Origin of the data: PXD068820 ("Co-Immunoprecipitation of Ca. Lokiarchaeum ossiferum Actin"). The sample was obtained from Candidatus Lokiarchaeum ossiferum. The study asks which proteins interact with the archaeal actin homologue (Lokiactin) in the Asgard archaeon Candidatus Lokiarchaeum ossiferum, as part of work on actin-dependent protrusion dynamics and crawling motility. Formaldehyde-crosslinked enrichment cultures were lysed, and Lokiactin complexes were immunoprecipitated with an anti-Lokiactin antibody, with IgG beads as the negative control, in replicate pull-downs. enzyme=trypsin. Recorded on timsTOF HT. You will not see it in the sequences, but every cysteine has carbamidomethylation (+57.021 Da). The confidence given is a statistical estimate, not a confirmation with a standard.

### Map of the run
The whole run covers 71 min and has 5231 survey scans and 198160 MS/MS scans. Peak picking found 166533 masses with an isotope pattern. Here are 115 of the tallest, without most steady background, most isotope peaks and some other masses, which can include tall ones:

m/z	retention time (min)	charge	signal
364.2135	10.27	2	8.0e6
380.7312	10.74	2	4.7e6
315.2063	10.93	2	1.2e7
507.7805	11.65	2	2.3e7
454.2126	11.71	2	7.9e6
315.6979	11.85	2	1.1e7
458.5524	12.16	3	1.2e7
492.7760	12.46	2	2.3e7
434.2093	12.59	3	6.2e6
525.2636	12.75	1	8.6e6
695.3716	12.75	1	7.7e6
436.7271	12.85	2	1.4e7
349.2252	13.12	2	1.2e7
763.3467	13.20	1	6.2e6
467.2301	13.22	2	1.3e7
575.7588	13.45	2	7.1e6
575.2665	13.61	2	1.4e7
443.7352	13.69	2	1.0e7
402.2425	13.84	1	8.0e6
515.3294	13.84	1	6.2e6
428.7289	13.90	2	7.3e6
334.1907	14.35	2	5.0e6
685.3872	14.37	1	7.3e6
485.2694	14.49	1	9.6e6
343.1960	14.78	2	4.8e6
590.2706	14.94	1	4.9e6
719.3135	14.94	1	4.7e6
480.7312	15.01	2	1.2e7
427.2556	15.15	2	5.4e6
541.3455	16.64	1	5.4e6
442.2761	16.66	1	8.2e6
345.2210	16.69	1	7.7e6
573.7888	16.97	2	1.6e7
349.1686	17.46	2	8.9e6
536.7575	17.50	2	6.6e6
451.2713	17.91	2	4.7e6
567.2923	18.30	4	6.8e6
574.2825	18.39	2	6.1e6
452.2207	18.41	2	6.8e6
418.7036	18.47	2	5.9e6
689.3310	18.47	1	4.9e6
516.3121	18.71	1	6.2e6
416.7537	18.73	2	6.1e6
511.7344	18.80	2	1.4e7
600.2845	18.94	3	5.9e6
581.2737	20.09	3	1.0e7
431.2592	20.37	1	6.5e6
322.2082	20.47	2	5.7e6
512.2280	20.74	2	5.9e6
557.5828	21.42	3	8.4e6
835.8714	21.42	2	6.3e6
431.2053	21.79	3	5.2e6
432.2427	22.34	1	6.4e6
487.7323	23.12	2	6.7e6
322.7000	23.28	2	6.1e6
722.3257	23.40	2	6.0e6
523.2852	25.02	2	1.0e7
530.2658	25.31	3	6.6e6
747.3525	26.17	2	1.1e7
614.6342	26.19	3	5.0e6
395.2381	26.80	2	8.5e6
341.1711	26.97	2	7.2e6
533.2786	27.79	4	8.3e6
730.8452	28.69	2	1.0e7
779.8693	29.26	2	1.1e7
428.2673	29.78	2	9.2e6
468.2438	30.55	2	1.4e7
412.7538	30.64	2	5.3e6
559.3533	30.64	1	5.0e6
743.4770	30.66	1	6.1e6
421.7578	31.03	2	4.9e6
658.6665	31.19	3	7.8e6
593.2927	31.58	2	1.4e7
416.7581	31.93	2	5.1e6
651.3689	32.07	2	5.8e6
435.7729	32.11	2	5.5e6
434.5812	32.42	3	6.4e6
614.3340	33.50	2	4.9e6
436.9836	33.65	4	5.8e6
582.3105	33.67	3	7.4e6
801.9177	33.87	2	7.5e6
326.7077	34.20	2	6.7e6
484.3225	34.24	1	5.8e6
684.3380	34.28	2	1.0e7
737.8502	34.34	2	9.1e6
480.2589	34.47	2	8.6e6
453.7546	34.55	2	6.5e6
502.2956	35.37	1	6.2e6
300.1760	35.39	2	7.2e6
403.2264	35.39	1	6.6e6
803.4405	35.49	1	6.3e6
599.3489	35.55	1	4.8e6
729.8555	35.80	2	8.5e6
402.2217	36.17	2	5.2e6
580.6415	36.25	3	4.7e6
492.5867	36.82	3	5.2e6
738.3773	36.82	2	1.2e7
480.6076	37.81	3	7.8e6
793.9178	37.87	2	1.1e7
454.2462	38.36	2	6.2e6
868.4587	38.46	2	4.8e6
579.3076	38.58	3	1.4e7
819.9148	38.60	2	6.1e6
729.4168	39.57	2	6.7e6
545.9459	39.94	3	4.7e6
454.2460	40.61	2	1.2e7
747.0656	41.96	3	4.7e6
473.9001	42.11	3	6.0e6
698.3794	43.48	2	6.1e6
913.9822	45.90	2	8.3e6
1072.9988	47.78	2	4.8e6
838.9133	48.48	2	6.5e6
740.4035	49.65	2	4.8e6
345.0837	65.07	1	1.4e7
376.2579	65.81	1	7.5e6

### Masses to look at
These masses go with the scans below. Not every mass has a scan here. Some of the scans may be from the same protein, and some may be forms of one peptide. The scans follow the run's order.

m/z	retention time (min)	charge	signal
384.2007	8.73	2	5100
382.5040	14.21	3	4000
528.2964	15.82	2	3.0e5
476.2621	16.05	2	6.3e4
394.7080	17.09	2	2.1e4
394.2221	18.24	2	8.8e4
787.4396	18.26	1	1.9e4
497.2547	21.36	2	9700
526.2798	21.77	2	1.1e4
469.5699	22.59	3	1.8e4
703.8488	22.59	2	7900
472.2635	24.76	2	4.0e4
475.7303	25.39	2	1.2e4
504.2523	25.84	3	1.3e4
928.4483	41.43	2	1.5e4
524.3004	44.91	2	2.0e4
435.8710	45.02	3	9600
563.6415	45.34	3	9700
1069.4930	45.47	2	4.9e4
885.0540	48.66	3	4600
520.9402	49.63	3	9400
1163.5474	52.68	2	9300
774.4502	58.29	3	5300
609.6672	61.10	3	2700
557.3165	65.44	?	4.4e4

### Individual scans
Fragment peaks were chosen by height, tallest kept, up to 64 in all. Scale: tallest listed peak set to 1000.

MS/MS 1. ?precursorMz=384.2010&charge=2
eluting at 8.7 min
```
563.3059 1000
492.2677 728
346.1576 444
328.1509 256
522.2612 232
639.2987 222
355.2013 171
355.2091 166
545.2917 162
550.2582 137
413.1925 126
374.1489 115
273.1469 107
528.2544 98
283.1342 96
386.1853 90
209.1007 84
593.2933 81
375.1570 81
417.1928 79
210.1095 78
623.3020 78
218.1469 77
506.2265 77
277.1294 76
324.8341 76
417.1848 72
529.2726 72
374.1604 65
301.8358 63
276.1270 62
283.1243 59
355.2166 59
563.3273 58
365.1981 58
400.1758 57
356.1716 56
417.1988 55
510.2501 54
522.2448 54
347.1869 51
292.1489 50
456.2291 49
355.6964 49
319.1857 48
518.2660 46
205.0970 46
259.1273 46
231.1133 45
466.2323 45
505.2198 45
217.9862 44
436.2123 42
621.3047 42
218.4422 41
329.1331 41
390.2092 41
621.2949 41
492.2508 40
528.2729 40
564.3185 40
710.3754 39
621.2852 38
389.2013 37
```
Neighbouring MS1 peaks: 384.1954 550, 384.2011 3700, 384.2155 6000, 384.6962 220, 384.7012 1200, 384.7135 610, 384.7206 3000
Peak identities:
ion	m/z
b2	205.0970
y2	218.1469
y3	355.2091
y6(2+)	355.6964
FAH internal	356.1716
b4	413.1925
AHHA internal	417.1988
y4	492.2677
a5	522.2612
b5	550.2582
y5	563.3059
a6	593.2933
b6	621.2852
y6	710.3754
Shortlist:
* GFAHHAK (almost certain, 98%)
Protein: Archaeal histone A (NEF87_000915, A0ABY6HML1)

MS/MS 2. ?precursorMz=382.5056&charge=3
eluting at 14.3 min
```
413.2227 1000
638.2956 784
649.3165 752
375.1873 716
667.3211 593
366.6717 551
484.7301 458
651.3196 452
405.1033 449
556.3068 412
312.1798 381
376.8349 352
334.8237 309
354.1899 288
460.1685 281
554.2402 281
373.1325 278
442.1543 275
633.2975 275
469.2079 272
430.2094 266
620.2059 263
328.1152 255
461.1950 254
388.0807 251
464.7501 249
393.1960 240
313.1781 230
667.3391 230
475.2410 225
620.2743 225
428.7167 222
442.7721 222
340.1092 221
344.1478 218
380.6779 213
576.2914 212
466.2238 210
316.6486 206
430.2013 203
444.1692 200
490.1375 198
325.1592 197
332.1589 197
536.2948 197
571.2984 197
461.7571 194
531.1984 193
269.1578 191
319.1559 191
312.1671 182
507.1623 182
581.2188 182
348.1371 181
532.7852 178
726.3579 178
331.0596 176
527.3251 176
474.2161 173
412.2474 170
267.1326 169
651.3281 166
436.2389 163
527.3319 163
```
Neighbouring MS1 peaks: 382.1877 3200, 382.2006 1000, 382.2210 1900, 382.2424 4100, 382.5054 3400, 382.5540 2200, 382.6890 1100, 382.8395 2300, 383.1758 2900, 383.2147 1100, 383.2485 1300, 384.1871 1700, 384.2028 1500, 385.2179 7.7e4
Peak identities:
ion	m/z
y5-NH3(2+)	312.1671
y2	312.1798
precursor-NH3(3+)	376.8349
b3	405.1033
y3	413.2227
y7(2+)	428.7167
y8-NH3(2+)	484.7301
b5	620.2059
Shortlist:
* CEDTNLTHR (highly likely, 95%)
Protein: Adenylate kinase (adk, A0ABY6HNS1)

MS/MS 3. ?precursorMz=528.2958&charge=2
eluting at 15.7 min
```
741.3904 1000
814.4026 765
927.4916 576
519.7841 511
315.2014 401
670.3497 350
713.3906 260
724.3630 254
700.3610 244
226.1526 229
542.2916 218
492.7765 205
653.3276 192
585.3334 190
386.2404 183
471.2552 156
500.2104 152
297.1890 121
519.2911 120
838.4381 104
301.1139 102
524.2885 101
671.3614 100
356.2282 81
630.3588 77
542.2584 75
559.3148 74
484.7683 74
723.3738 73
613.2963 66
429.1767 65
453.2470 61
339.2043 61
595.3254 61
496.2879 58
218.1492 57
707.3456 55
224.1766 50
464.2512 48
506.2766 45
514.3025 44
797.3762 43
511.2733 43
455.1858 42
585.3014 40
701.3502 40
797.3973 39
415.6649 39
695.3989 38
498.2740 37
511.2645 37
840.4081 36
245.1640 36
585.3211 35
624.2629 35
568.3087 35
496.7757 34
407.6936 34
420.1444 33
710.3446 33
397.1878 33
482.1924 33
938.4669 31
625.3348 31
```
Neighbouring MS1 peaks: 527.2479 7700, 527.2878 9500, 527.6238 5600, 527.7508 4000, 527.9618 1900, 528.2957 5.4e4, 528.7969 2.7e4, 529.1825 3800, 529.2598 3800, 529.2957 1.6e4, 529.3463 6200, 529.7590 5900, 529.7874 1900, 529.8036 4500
Peak identities:
ion	m/z
y3	315.2014
y4	386.2404
precursor-H2O(2+)	519.2911
precursor-NH3(2+)	519.7841
y6-H2O	568.3087
b6	670.3497
y7	700.3610
b7-H2O	723.3738
b7-NH3	724.3630
b7	741.3904
Shortlist:
* EIINAEAAPK (about even, 40%)
Protein: 2-iminobutanoate/2-iminopropanoate deaminase (NEF87_003686, A0ABY6HXV6), if the peptide is right

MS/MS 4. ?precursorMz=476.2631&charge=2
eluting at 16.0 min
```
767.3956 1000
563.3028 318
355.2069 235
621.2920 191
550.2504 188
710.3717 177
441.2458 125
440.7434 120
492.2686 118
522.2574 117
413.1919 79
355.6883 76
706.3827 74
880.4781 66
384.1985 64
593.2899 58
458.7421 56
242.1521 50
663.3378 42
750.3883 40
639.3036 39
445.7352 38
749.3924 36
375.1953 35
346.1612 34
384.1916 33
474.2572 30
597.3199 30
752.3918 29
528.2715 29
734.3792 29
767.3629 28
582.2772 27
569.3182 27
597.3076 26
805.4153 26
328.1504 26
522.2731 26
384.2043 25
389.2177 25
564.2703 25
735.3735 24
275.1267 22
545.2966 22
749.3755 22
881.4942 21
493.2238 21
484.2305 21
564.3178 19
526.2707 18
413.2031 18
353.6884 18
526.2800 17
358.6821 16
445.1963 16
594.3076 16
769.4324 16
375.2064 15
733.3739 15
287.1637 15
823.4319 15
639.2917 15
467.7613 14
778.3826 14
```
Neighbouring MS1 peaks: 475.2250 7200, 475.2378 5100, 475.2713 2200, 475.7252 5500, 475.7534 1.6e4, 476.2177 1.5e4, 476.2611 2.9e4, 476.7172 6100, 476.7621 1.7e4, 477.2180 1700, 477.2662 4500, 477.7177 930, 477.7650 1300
Relative to scan 1, the neutral mass is about 184.12 Da heavier. The peaks in common include scan 1's y3, y4, y5, y6 and y6(2+). Moved by the same mass: scan 1's b2 to 389.2177 (b4 here), b4 to 597.3199 (b6 here), b5 to 734.3792 (b7 here), b6 to 805.4153 (b8 here).
Peak identities:
ion	m/z
b3	242.1521
HH internal	275.1267
AHH internal	346.1612
y3	355.2069
y6(2+)	355.6883
b7-H2O(2+)	358.6821
y7(2+)	384.1985
b4	389.2177
GFAH internal	413.1919
y8(2+)	440.7434
y8(2+) isotope	441.2458
y4-H2O	474.2572
y4	492.2686
y5	563.3028
a6	569.3182
b6	597.3199
a7	706.3827
y6	710.3717
b7	734.3792
y7	767.3956
b8	805.4153
y8	880.4781
Shortlist:
* ALGFAHHAK (almost certain, 99%)
Protein: Archaeal histone A (NEF87_000915, A0ABY6HML1)

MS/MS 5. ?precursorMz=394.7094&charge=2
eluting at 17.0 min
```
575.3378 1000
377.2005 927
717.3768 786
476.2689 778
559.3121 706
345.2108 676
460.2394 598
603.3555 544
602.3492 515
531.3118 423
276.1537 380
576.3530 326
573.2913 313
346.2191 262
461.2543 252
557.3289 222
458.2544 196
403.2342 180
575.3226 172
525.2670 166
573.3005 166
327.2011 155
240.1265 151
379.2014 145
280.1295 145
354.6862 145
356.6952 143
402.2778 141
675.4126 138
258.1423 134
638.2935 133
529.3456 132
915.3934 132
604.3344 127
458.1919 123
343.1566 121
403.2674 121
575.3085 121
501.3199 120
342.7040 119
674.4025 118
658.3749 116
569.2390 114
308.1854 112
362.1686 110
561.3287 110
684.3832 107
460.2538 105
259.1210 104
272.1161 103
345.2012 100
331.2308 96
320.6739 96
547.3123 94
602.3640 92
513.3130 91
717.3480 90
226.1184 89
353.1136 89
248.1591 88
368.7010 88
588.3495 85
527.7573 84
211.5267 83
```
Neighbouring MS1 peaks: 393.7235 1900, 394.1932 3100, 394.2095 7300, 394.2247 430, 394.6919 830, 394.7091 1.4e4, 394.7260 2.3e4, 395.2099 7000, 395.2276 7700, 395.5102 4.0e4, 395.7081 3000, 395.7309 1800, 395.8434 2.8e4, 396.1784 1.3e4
Peak identities:
ion	m/z
y3	331.2308
y4	402.2778
b5	458.1919
y5-H2O	513.3130
y5	531.3118
y6	602.3492
y7	717.3768
Shortlist:
* ADAEAAIK (almost certain, 99%)
Protein: Uncharacterized protein (NEF87_002620, A0ABY6HS47)

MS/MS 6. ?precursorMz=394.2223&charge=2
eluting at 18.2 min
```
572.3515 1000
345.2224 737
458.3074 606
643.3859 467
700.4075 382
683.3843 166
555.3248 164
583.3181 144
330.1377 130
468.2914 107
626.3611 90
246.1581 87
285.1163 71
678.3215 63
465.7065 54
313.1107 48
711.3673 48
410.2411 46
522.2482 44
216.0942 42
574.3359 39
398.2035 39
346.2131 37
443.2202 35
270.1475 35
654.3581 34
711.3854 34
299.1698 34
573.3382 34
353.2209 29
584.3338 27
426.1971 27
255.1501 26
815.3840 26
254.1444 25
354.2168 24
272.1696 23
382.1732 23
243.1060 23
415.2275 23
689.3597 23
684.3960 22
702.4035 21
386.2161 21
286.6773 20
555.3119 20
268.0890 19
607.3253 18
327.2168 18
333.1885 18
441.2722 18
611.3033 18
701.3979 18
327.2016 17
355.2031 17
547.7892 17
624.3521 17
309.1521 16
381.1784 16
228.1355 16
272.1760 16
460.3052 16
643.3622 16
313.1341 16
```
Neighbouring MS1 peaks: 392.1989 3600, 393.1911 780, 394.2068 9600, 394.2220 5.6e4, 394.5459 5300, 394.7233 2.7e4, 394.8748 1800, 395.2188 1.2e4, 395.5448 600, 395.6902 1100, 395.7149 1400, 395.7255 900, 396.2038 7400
Peak identities:
ion	m/z
b3	216.0942
GAN internal	243.1060
y2	246.1581
y5(2+)	286.6773
ANI internal	299.1698
b4-NH3	313.1107
NIV internal	327.2016
b4	330.1377
y3	345.2224
a5	415.2275
b5-NH3	426.1971
y4-NH3	441.2722
b5	443.2202
y4	458.3074
y5-NH3	555.3248
y5	572.3515
y6-NH3	626.3611
y6	643.3859
y7-NH3	683.3843
y7	700.4075
Shortlist:
* SGANIVAR (almost certain, 99%)
Protein: Archaeal histone A (NEF87_000915, A0ABY6HML1)

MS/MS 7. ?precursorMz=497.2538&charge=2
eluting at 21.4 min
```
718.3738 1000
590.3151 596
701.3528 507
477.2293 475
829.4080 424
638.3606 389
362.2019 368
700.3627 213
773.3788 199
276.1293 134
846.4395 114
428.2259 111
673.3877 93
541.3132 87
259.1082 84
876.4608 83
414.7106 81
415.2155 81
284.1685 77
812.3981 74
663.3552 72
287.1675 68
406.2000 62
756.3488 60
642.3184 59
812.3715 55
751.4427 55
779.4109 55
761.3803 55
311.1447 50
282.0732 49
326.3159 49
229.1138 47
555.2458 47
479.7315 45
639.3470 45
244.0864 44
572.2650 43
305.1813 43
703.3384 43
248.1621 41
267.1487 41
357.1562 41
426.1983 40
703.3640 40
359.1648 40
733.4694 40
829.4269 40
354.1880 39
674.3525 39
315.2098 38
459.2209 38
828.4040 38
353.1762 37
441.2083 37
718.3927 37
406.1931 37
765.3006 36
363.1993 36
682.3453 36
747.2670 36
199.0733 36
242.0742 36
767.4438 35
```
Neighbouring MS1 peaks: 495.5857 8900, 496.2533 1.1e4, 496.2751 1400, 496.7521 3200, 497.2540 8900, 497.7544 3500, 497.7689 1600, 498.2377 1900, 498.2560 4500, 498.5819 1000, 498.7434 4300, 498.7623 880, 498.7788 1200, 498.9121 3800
Peak identities:
ion	m/z
y2	248.1621
b2-NH3	259.1082
b2	276.1293
y3-H2O	287.1675
y3	305.1813
y4	362.2019
y8-H2O(2+)	414.7106
y8-H2O(2+) isotope	415.2155
y5-H2O	459.2209
y5	477.2293
y6	590.3151
y7-H2O	700.3627
y7-NH3	701.3528
y7	718.3738
y8-NH3	829.4080
y8	846.4395
Shortlist:
* FQQLDGGTK (almost certain, 99%)
Protein: Sulfide dehydrogenase subunit beta (NEF87_003530, A0ABY6HUQ4)

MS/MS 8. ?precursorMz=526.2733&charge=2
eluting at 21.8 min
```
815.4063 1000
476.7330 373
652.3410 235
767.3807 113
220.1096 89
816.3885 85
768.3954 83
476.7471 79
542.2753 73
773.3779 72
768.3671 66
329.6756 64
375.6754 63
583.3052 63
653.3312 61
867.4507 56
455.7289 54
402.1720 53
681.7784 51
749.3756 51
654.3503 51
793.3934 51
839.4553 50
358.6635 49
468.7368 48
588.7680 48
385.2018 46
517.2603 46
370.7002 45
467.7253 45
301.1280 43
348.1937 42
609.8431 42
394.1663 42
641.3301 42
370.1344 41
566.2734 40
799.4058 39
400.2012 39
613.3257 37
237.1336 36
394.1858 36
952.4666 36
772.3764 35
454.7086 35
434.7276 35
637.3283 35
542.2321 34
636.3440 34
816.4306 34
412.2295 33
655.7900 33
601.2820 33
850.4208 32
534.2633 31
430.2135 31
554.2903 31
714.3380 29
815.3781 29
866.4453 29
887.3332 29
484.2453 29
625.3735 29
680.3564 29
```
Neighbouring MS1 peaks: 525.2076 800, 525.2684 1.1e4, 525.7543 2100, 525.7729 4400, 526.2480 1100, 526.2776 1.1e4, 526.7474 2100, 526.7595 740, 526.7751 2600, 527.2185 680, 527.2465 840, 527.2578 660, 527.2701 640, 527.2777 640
Peak identities:
ion	m/z
b2	237.1336
HY internal	301.1280
b3	400.2012
b7-H2O(2+)	430.2135
y7-H2O(2+)	467.7253
y7(2+)	476.7330
precursor-H2O(2+)	517.2603
y4-NH3	534.2633
y5	652.3410
y6	815.4063
y7	952.4666
Shortlist:
* VHYTYNVR (more likely than not, 80%)
Protein: SnRNP Sm-like protein (NEF87_001883, A0ABY6HQ02), if the peptide is right

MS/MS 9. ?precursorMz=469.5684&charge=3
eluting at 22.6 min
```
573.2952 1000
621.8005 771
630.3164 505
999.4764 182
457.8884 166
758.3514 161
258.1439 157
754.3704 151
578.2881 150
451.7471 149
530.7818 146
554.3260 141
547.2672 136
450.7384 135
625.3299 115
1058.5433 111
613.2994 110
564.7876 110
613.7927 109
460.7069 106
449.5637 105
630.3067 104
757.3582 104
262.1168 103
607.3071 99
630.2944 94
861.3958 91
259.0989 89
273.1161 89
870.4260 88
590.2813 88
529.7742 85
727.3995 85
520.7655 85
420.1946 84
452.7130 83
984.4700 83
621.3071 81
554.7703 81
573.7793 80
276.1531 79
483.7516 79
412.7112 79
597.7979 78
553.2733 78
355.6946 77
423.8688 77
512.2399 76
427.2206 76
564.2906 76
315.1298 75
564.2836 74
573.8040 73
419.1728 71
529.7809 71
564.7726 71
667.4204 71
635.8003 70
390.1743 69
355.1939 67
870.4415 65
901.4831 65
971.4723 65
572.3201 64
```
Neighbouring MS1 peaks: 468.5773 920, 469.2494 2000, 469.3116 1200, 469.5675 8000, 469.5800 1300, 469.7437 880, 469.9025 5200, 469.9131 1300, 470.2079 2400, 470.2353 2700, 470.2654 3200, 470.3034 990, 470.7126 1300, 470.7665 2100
Peak identities:
ion	m/z
y2-H2O	258.1439
b2	262.1168
y2	276.1531
y7(2+)	450.7384
PREE internal	512.2399
y9-H2O(2+)	520.7655
y9(2+)	529.7742
y10-H2O(2+)	564.2906
y10-NH3(2+)	564.7726
y10(2+)	573.2952
y11-H2O(2+)	621.3071
y11-NH3(2+)	621.8005
PREEI internal	625.3299
y5-NH3	630.2944
y11(2+)	630.3164
PREEIE internal	754.3704
y9	1058.5433
Shortlist:
* FNSGTPREEIEK (highly likely, 90%)
Protein: Uncharacterized protein (NEF87_002620, A0ABY6HS47)

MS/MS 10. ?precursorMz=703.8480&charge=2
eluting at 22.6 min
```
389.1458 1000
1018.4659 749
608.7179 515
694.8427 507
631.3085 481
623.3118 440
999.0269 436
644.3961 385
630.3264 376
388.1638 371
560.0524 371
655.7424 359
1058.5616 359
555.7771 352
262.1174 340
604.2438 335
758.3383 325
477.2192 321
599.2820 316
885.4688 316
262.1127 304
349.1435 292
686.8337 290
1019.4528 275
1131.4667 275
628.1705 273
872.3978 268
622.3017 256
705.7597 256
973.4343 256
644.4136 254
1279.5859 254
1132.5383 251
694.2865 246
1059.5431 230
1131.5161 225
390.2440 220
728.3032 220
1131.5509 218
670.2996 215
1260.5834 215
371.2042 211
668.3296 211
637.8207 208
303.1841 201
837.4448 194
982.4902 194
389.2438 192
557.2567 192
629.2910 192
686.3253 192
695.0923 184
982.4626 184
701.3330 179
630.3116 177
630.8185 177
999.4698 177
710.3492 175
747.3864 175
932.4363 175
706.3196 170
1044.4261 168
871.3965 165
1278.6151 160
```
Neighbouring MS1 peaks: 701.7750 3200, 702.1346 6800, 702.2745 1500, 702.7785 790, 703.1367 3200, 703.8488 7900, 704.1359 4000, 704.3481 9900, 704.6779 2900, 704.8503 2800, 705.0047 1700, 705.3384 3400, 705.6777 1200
The same neutral mass as scan 9, at another charge and at about the same time. The peaks in common include that scan's b2, y9 and y11(2+).
Peak identities:
ion	m/z
b2	262.1174
b4-H2O	388.1638
b4-NH3	389.1458
y3	389.2438
y11(2+)	630.3116
y11(2+) isotope	630.8185
precursor-H2O(2+)	694.8427
b8-H2O	871.3965
b8-NH3	872.3978
b9	1018.4659
y9	1058.5616
b10	1131.5509
b11	1260.5834
Shortlist:
* FNSGTPREEIEK (almost certain, 98%)
Protein: Uncharacterized protein (NEF87_002620, A0ABY6HS47)

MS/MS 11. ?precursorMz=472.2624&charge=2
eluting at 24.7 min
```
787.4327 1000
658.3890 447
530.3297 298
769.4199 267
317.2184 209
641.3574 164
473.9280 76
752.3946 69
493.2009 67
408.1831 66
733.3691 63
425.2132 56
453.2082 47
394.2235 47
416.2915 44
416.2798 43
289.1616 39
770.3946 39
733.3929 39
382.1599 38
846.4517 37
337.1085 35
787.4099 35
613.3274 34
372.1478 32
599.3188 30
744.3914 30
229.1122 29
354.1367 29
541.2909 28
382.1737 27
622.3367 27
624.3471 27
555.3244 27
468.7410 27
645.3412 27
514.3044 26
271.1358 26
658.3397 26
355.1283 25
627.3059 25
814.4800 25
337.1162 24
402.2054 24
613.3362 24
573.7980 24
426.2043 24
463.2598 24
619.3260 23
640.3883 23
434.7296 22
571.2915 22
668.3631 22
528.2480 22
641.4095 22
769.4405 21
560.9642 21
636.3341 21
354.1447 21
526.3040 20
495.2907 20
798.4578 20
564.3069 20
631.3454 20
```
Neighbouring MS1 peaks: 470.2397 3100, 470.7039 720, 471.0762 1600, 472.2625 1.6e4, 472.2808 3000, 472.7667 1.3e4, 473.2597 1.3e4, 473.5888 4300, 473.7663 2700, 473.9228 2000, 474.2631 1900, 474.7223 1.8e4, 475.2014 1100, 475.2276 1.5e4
Peak identities:
ion	m/z
y3	317.2184
y7(2+)	394.2235
y4	416.2915
precursor-H2O(2+)	463.2598
b5	528.2480
y5	530.3297
a6	599.3188
b6	627.3059
y6-NH3	641.3574
y6	658.3890
y7-H2O	769.4199
y7-NH3	770.3946
y7	787.4327
Shortlist:
* GVEQNVGLK (almost certain, 99%)
Protein: Uncharacterized protein (NEF87_002620, A0ABY6HS47)

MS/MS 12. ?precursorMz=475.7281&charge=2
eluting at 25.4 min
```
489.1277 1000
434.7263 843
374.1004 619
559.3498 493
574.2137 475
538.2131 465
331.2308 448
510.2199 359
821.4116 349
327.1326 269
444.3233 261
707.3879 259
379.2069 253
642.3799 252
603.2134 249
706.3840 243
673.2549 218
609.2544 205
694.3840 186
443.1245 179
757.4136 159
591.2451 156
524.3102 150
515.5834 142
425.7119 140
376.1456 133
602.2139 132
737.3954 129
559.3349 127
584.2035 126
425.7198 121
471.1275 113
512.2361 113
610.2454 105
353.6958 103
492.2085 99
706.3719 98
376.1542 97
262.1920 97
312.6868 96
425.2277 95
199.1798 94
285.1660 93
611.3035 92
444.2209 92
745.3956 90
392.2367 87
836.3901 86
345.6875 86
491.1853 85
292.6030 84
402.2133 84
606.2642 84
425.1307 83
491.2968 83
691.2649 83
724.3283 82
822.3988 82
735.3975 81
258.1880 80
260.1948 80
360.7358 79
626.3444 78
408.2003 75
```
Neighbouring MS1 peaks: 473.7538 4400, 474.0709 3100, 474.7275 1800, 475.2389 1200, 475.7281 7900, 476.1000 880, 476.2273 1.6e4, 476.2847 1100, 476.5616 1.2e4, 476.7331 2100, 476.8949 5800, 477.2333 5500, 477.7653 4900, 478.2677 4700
Peak identities:
ion	m/z
y2	260.1948
y3	331.2308
y6(2+)	353.6958
b3-H2O	374.1004
M[Oxidation]DL internal	376.1542
y4	444.3233
b4-H2O	489.1277
DM[Oxidation]DL internal	491.1853
y5	559.3498
b5-H2O	602.2139
b6-H2O	673.2549
b6	691.2649
y6	706.3840
y7-CH4SO	757.4136
y7	821.4116
Shortlist:
* EDM[Oxidation]DLAIK (almost certain, 99%)
Protein: Archaeal histone A (NEF87_000915, A0ABY6HML1)

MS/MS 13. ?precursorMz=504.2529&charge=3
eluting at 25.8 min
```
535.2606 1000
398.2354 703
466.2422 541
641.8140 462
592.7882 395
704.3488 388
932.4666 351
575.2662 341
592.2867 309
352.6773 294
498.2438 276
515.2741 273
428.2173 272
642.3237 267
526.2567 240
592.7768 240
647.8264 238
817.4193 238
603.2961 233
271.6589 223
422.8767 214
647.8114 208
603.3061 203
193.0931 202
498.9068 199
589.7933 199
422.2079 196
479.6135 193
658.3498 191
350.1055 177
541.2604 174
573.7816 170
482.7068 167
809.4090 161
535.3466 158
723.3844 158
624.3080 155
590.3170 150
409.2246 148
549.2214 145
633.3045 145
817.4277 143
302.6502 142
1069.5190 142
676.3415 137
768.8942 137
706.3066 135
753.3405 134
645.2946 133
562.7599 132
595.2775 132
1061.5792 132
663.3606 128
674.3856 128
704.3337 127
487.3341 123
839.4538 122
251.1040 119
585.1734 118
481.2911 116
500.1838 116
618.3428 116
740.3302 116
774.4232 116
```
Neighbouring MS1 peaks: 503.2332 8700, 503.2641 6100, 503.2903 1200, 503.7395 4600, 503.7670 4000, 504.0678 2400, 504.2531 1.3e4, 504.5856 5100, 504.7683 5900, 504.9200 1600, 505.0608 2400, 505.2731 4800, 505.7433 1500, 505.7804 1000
Peak identities:
ion	m/z
y5(2+)	352.6773
y6(2+)	409.2246
y10(3+)	428.2173
y3	466.2422
precursor-H2O(3+)	498.2438
y8-H2O(2+)	526.2567
y8(2+)	535.2606
y9(2+)	592.2867
y9(2+) isotope	592.7882
y4	603.2961
y10-NH3(2+)	633.3045
y10(2+)	641.8140
y5	704.3488
y6	817.4277
y7	932.4666
y8	1069.5190
Shortlist:
* DIVNHDITHQYR (almost certain, 99%)
Protein: MalT-like TPR region domain-containing protein (NEF87_001139, A0ABY6HQJ5)

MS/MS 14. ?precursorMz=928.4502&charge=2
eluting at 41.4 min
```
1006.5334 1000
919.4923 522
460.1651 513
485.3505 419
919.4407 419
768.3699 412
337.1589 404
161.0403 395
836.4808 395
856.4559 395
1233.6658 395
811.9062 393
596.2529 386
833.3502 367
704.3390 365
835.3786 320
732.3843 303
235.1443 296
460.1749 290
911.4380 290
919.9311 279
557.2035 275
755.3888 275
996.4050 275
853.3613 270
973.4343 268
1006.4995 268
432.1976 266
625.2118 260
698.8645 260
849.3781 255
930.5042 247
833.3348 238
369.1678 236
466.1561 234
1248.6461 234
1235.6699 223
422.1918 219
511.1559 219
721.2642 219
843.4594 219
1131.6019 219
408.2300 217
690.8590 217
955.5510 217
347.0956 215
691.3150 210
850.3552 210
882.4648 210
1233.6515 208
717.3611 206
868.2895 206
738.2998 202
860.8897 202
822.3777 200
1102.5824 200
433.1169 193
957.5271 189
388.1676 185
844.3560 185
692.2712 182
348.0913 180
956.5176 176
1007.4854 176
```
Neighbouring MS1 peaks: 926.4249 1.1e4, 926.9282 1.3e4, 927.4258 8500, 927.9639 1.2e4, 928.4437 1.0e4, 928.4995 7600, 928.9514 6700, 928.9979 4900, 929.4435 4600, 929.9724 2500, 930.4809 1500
Peak identities:
ion	m/z
b3	347.0956
y4	485.3505
y11(2+)	698.8645
y12(2+)	755.3888
b7-NH3	833.3502
y7	843.4594
precursor-H2O(2+)	919.4407
precursor-NH3(2+)	919.9311
b8-NH3	996.4050
y8	1006.5334
y9-NH3	1102.5824
y10	1233.6515
Shortlist:
* CGEIYNIYNDELKPK (highly likely, 90%)
Protein: Adenylate kinase (adk, A0ABY6HNS1)

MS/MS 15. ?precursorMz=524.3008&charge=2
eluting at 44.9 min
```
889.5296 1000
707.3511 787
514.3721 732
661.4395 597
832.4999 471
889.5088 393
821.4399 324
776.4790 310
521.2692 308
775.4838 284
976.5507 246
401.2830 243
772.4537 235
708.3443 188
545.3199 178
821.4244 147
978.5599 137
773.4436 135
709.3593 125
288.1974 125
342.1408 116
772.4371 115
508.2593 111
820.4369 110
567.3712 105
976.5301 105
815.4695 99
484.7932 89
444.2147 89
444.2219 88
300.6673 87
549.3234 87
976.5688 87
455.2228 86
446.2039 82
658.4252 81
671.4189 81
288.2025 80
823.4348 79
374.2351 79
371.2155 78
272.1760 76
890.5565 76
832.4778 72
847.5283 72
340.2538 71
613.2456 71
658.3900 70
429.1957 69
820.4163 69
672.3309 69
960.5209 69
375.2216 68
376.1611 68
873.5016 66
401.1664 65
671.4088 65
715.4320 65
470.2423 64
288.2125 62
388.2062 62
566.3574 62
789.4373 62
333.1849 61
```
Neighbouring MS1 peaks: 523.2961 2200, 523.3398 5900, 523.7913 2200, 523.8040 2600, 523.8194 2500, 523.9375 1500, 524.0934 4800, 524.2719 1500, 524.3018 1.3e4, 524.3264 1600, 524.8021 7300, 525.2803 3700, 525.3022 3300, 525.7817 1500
Peak identities:
ion	m/z
y2	288.2025
GGNF internal	376.1611
y3	401.2830
y4	514.3721
y5	661.4395
y6	775.4838
y7-NH3	815.4695
y7	832.4999
y8	889.5296
y9	976.5507
Shortlist:
* ASGGNFLILR (almost certain, 99%)
Protein: Sulfide dehydrogenase subunit beta (NEF87_003530, A0ABY6HUQ4)

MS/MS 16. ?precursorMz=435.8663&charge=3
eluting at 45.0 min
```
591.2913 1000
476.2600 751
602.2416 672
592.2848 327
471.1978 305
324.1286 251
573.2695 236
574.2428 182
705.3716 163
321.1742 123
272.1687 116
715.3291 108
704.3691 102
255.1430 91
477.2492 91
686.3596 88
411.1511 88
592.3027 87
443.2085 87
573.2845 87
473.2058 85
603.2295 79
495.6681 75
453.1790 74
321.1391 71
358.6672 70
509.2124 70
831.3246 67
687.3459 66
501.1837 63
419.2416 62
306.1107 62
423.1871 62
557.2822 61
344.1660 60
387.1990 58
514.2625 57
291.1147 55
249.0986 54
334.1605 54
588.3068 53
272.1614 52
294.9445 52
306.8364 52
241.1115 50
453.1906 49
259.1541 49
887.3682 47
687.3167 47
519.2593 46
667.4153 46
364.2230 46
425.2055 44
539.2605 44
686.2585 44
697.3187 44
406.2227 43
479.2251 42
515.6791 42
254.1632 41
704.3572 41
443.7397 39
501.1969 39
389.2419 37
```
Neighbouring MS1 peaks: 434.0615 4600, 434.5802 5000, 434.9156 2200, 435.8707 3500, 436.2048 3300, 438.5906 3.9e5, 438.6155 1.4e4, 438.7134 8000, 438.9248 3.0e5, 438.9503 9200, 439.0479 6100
Peak identities:
ion	m/z
b2-H2O	249.0986
y2-NH3	255.1430
y2	272.1687
b3	324.1286
y3	419.2416
b4-H2O	453.1906
b4	471.1978
y4	476.2600
y5-H2O	573.2845
a5	574.2428
y5	591.2913
b5	602.2416
y6-H2O	686.3596
y6-NH3	687.3459
b6-H2O	697.3187
y6	704.3691
b6	715.3291
b8	887.3682
Shortlist:
* EHGFMLDGFPR (highly likely, 90%)
Protein: Adenylate kinase (adk, A0ABY6HNS1)

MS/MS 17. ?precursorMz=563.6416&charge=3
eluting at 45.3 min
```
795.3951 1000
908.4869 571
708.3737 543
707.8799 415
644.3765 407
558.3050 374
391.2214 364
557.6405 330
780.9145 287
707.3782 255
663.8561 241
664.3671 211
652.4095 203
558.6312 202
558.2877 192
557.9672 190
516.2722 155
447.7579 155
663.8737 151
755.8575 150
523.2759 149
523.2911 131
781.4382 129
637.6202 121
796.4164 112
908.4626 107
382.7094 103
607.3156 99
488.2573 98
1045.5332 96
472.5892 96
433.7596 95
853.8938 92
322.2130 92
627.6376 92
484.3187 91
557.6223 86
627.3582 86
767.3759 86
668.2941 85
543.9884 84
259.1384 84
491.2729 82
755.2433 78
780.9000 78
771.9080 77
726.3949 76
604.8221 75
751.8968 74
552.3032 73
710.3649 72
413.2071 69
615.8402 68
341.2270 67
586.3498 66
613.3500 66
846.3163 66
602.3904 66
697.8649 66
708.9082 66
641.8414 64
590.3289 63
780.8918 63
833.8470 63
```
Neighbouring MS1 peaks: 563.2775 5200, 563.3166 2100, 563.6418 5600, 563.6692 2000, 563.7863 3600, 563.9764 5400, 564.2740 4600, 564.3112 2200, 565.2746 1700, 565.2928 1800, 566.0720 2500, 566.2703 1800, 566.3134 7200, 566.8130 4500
Peak identities:
ion	m/z
b7-NH3(2+)	382.7094
b7(2+)	391.2214
b8(2+)	447.7579
b9(2+)	491.2729
y9(2+)	523.2759
precursor-H2O(3+)	557.6405
precursor-NH3(3+)	557.9672
precursor-NH3(3+) isotope	558.3050
y5	607.3156
b6-NH3	627.3582
b6	644.3765
y12(2+)	663.8561
y13(2+)	707.3782
y13(2+) isotope	707.8799
y6	708.3737
y14-H2O(2+)	771.9080
y14(2+)	780.9145
b7	781.4382
y7	795.3951
y8	908.4869
y9	1045.5332
Shortlist:
* KFSPIAHISTGDLFR (almost certain, 99%)
Protein: Adenylate kinase (adk, A0ABY6HNS1)

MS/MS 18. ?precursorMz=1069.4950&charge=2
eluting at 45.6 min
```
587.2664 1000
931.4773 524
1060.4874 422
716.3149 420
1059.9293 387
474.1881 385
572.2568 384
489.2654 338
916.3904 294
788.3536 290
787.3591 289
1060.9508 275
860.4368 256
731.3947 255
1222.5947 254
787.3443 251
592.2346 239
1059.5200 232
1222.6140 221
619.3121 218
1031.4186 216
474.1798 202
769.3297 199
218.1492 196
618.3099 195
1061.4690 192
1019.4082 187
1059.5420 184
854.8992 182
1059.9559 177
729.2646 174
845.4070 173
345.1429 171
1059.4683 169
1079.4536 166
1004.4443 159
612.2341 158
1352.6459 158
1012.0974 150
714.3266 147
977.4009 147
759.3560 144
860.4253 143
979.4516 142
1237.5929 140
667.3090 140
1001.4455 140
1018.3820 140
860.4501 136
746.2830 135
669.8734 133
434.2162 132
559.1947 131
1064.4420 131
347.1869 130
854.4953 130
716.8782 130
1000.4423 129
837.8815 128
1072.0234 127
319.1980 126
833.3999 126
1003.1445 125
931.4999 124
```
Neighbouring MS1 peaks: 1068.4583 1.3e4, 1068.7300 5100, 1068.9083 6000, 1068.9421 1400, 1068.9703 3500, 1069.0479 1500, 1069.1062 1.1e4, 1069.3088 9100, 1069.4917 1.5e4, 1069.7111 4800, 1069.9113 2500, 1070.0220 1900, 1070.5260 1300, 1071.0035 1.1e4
Peak identities:
ion	m/z
y2	218.1492
b3	345.1429
y3	347.1869
b4	474.1798
y5	489.2654
b5	587.2664
y6	618.3099
y12-H2O(2+)	667.3090
b6	716.3149
y7	731.3947
a7	759.3560
b7-H2O	769.3297
b7	787.3443
y8	860.4368
b8	916.3904
y9	931.4773
y10	1059.5420
precursor-H2O(2+)	1060.4874
b9	1079.4536
y11	1222.5947
Shortlist:
* SQEEIEAEYQAELEAAEAK (almost certain, 99%)
Protein: Uncharacterized protein (NEF87_002620, A0ABY6HS47)

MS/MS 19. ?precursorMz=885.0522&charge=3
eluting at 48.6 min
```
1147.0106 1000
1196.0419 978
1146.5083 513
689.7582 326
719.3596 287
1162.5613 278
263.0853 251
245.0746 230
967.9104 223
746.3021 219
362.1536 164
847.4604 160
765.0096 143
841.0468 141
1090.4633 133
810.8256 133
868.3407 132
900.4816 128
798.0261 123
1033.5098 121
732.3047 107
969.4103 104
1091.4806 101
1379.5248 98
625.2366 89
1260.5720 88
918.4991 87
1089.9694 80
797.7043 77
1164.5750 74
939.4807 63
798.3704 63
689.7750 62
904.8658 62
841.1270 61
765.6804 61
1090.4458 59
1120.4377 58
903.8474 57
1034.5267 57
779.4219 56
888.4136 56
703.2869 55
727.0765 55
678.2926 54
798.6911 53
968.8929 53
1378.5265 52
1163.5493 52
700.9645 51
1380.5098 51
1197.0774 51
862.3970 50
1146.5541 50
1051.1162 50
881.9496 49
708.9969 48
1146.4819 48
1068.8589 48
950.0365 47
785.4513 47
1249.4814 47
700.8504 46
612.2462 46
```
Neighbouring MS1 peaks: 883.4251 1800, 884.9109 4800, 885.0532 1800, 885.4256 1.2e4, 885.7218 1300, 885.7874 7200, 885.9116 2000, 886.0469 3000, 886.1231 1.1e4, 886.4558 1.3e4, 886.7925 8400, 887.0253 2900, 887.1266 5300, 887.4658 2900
Peak identities:
ion	m/z
y2-H2O	245.0746
y2	263.0853
y3	362.1536
b11(2+)	625.2366
b12(2+)	689.7582
y6	719.3596
b13(2+)	746.3021
b14(2+)	810.8256
y7	847.4604
b15(2+)	868.3407
y8-H2O	900.4816
b16(2+)	903.8474
y8	918.4991
b17(2+)	967.9104
y9	1033.5098
b19(2+)	1089.9694
b19(2+) isotope	1090.4633
b10	1120.4377
b20(2+)	1146.5083
b20(2+) isotope	1147.0106
y10	1162.5613
b21(2+)	1196.0419
b11	1249.4814
b22(2+)	1260.5720
b12	1378.5265
Shortlist:
* SEDSDKEDVDEEIEDAKPFLVED (almost certain, 99%)
Protein: Uncharacterized protein (NEF87_002620, A0ABY6HS47)

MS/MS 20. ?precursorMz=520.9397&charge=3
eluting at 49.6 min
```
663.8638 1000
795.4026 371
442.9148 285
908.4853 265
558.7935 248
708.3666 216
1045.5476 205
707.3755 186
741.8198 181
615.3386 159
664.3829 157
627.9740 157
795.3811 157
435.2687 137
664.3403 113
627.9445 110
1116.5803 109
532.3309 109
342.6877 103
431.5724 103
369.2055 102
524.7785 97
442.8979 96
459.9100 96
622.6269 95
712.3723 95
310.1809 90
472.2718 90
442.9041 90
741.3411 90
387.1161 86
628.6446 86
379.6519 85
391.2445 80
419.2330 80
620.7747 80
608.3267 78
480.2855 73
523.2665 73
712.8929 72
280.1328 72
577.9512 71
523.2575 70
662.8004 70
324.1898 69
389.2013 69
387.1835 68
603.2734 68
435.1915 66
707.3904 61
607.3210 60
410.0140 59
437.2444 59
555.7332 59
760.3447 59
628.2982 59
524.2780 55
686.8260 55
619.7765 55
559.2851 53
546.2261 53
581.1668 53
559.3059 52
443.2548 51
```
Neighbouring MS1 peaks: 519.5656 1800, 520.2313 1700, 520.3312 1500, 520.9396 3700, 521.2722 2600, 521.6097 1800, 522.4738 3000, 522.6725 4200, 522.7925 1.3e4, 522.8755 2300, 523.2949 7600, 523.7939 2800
Compared with scan 17, the neutral mass is about 128.11 Da lighter. Shared peaks include that scan's y5, y6, y7, y8, y9, y9(2+), y12(2+) and y13(2+).
Peak identities:
ion	m/z
y7-H2O(2+)	389.2013
y3	435.2687
y9(2+)	523.2665
y10(2+)	558.7935
y5	607.3210
y11(2+)	615.3386
y12(2+)	663.8638
y13(2+)	707.3755
y6	708.3666
y7	795.4026
y8	908.4853
y9	1045.5476
y10	1116.5803
Shortlist:
* FSPIAHISTGDLFR (almost certain, 99%)
Protein: Adenylate kinase (adk, A0ABY6HNS1)

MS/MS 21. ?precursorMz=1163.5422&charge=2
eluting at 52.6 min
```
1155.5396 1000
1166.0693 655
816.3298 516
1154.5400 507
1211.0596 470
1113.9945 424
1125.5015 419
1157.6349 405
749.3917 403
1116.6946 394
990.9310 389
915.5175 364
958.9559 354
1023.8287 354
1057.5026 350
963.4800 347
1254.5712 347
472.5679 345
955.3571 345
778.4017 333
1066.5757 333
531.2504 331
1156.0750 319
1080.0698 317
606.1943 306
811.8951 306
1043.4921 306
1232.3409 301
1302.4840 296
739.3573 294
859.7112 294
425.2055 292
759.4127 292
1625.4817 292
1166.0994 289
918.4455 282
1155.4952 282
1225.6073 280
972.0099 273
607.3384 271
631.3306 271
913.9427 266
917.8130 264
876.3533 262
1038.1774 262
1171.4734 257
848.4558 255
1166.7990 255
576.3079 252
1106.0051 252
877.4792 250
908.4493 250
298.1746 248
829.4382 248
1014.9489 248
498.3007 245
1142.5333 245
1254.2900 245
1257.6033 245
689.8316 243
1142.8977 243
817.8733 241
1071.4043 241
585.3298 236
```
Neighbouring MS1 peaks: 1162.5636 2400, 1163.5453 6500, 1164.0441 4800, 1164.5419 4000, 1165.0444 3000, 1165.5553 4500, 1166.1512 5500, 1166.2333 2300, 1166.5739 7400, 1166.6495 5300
Peak identities:
ion	m/z
b3	298.1746
b5	498.3007
b6	585.3298
y9	955.3571
y19(2+)	1014.9489
y21(2+)	1113.9945
precursor-H2O(2+)	1154.5400
b11	1157.6349
Shortlist:
* VPTTVSLNTIMVDGTGMCGGCR (highly likely, 90%)
Protein: Sulfide dehydrogenase subunit beta (NEF87_003530, A0ABY6HUQ4)

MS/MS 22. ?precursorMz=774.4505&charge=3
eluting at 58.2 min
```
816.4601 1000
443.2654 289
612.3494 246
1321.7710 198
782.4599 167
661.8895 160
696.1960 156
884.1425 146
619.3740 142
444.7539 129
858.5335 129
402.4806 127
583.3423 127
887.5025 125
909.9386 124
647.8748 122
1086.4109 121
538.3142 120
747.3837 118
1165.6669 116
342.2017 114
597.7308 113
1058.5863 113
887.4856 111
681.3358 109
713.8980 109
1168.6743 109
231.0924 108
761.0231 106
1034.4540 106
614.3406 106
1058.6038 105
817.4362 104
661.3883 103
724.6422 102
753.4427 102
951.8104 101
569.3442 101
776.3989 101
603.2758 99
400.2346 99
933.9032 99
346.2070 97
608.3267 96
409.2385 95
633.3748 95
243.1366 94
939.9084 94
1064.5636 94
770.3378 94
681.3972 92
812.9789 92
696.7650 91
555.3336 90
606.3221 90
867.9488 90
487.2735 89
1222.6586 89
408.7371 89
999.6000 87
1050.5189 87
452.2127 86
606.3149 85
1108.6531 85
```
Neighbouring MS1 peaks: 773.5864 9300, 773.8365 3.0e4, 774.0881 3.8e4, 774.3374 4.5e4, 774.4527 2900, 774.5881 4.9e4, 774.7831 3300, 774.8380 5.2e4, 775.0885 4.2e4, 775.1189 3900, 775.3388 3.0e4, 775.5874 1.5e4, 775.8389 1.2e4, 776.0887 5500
Peak identities:
ion	m/z
b6(2+)	342.2017
y3	346.2070
y7(2+)	408.7371
y4	443.2654
b4	487.2735
b12(2+)	583.3423
y5	606.3221
b14(2+)	661.3883
b14(2+) isotope	661.8895
y15(2+)	713.8980
b16(2+)	753.4427
b7	782.4599
y7	816.4601
y8	887.5025
b11	1108.6531
b12	1165.6669
b14	1321.7710
Shortlist:
* KFPNPVVLVGGGVGIAPIYPQAK (almost certain, 99%)
Protein: Sulfide dehydrogenase subunit beta (NEF87_003530, A0ABY6HUQ4)

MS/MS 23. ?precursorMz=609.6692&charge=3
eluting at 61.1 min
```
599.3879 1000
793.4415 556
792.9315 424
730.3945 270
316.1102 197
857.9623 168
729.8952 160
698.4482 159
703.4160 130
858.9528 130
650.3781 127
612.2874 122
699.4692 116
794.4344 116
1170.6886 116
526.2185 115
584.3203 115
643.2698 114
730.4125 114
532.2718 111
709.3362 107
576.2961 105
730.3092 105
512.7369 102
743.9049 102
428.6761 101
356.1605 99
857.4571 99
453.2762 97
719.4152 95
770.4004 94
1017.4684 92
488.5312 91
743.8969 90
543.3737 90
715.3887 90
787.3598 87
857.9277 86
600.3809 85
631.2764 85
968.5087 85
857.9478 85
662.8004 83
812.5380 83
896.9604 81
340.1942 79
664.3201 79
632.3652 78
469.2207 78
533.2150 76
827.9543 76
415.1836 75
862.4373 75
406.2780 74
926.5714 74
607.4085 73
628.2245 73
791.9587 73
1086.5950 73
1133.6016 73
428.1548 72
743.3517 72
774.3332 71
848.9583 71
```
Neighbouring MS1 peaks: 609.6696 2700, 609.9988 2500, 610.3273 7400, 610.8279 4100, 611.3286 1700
Peak identities:
ion	m/z
y8(2+)	406.2780
EVGE internal	415.1836
y6	599.3879
y12(2+)	650.3781
y7	698.4482
b7	770.4004
y15(2+)	792.9315
y16-NH3(2+)	848.9583
y16(2+)	857.4571
y16(2+) isotope	857.9623
y9	926.5714
y11	1170.6886
Shortlist:
* LEVGEEIMDLVGPLGKK (almost certain, 99%)
Protein: Sulfide dehydrogenase subunit beta (NEF87_003530, A0ABY6HUQ4)

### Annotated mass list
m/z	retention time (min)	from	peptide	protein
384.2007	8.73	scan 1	GFAHHAK	Archaeal histone A (A0ABY6HML1)
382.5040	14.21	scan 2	CEDTNLTHR	adk
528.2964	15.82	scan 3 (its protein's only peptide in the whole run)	EIINAEAAPK (only a guess)	2-iminobutanoate/2-iminopropanoate deaminase (A0ABY6HXV6), if the peptide is right (rests on one peptide)
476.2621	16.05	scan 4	ALGFAHHAK	Archaeal histone A (A0ABY6HML1)
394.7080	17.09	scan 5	ADAEAAIK	Uncharacterized protein (A0ABY6HS47)
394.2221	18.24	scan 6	SGANIVAR	Archaeal histone A (A0ABY6HML1)
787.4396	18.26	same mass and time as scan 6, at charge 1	SGANIVAR	Archaeal histone A (A0ABY6HML1)
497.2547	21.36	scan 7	FQQLDGGTK	Sulfide dehydrogenase subunit beta (A0ABY6HUQ4)
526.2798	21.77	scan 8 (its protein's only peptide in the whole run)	VHYTYNVR (uncertain)	SnRNP Sm-like protein (A0ABY6HQ02), if the peptide is right (rests on one peptide)
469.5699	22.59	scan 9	FNSGTPREEIEK	Uncharacterized protein (A0ABY6HS47)
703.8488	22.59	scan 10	FNSGTPREEIEK	Uncharacterized protein (A0ABY6HS47)
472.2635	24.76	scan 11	GVEQNVGLK	Uncharacterized protein (A0ABY6HS47)
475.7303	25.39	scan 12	EDM[Oxidation]DLAIK	Archaeal histone A (A0ABY6HML1)
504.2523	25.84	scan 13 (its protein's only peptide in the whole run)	DIVNHDITHQYR	MalT-like TPR region domain-containing protein (A0ABY6HQJ5) (rests on one peptide)
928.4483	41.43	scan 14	CGEIYNIYNDELKPK	adk
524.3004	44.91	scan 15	ASGGNFLILR	Sulfide dehydrogenase subunit beta (A0ABY6HUQ4)
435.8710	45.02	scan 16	EHGFMLDGFPR	adk
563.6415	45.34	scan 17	KFSPIAHISTGDLFR	adk
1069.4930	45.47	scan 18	SQEEIEAEYQAELEAAEAK	Uncharacterized protein (A0ABY6HS47)
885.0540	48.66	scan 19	SEDSDKEDVDEEIEDAKPFLVED	Uncharacterized protein (A0ABY6HS47)
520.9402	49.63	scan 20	FSPIAHISTGDLFR	adk
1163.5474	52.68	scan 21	VPTTVSLNTIMVDGTGMCGGCR	Sulfide dehydrogenase subunit beta (A0ABY6HUQ4)
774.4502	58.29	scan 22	KFPNPVVLVGGGVGIAPIYPQAK	Sulfide dehydrogenase subunit beta (A0ABY6HUQ4)
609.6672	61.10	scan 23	LEVGEEIMDLVGPLGKK	Sulfide dehydrogenase subunit beta (A0ABY6HUQ4)
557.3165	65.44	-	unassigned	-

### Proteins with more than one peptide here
- Scans 1, 4, 6 and 12: 4 peptides of Archaeal histone A (NEF87_000915, A0ABY6HML1). These scans cover residues 20-27, 48-56 and 63-70 of its 72 residues.
- Scans 2, 14, 16, 17 and 20: 5 peptides of Adenylate kinase (adk, A0ABY6HNS1). These scans cover residues 23-37, 80-90, 130-144 and 152-160 of its 215 residues.
- Scans 5, 9, 10, 11, 18 and 19: 5 peptides of Uncharacterized protein (NEF87_002620, A0ABY6HS47). These scans cover residues 40-51, 60-68, 79-105 and 252-274 of its 274 residues.
- Scans 7, 15, 21, 22 and 23: 5 peptides of Sulfide dehydrogenase subunit beta (NEF87_003530, A0ABY6HUQ4). These scans cover residues 31-40, 79-95, 100-122 and 213-243 of its 299 residues.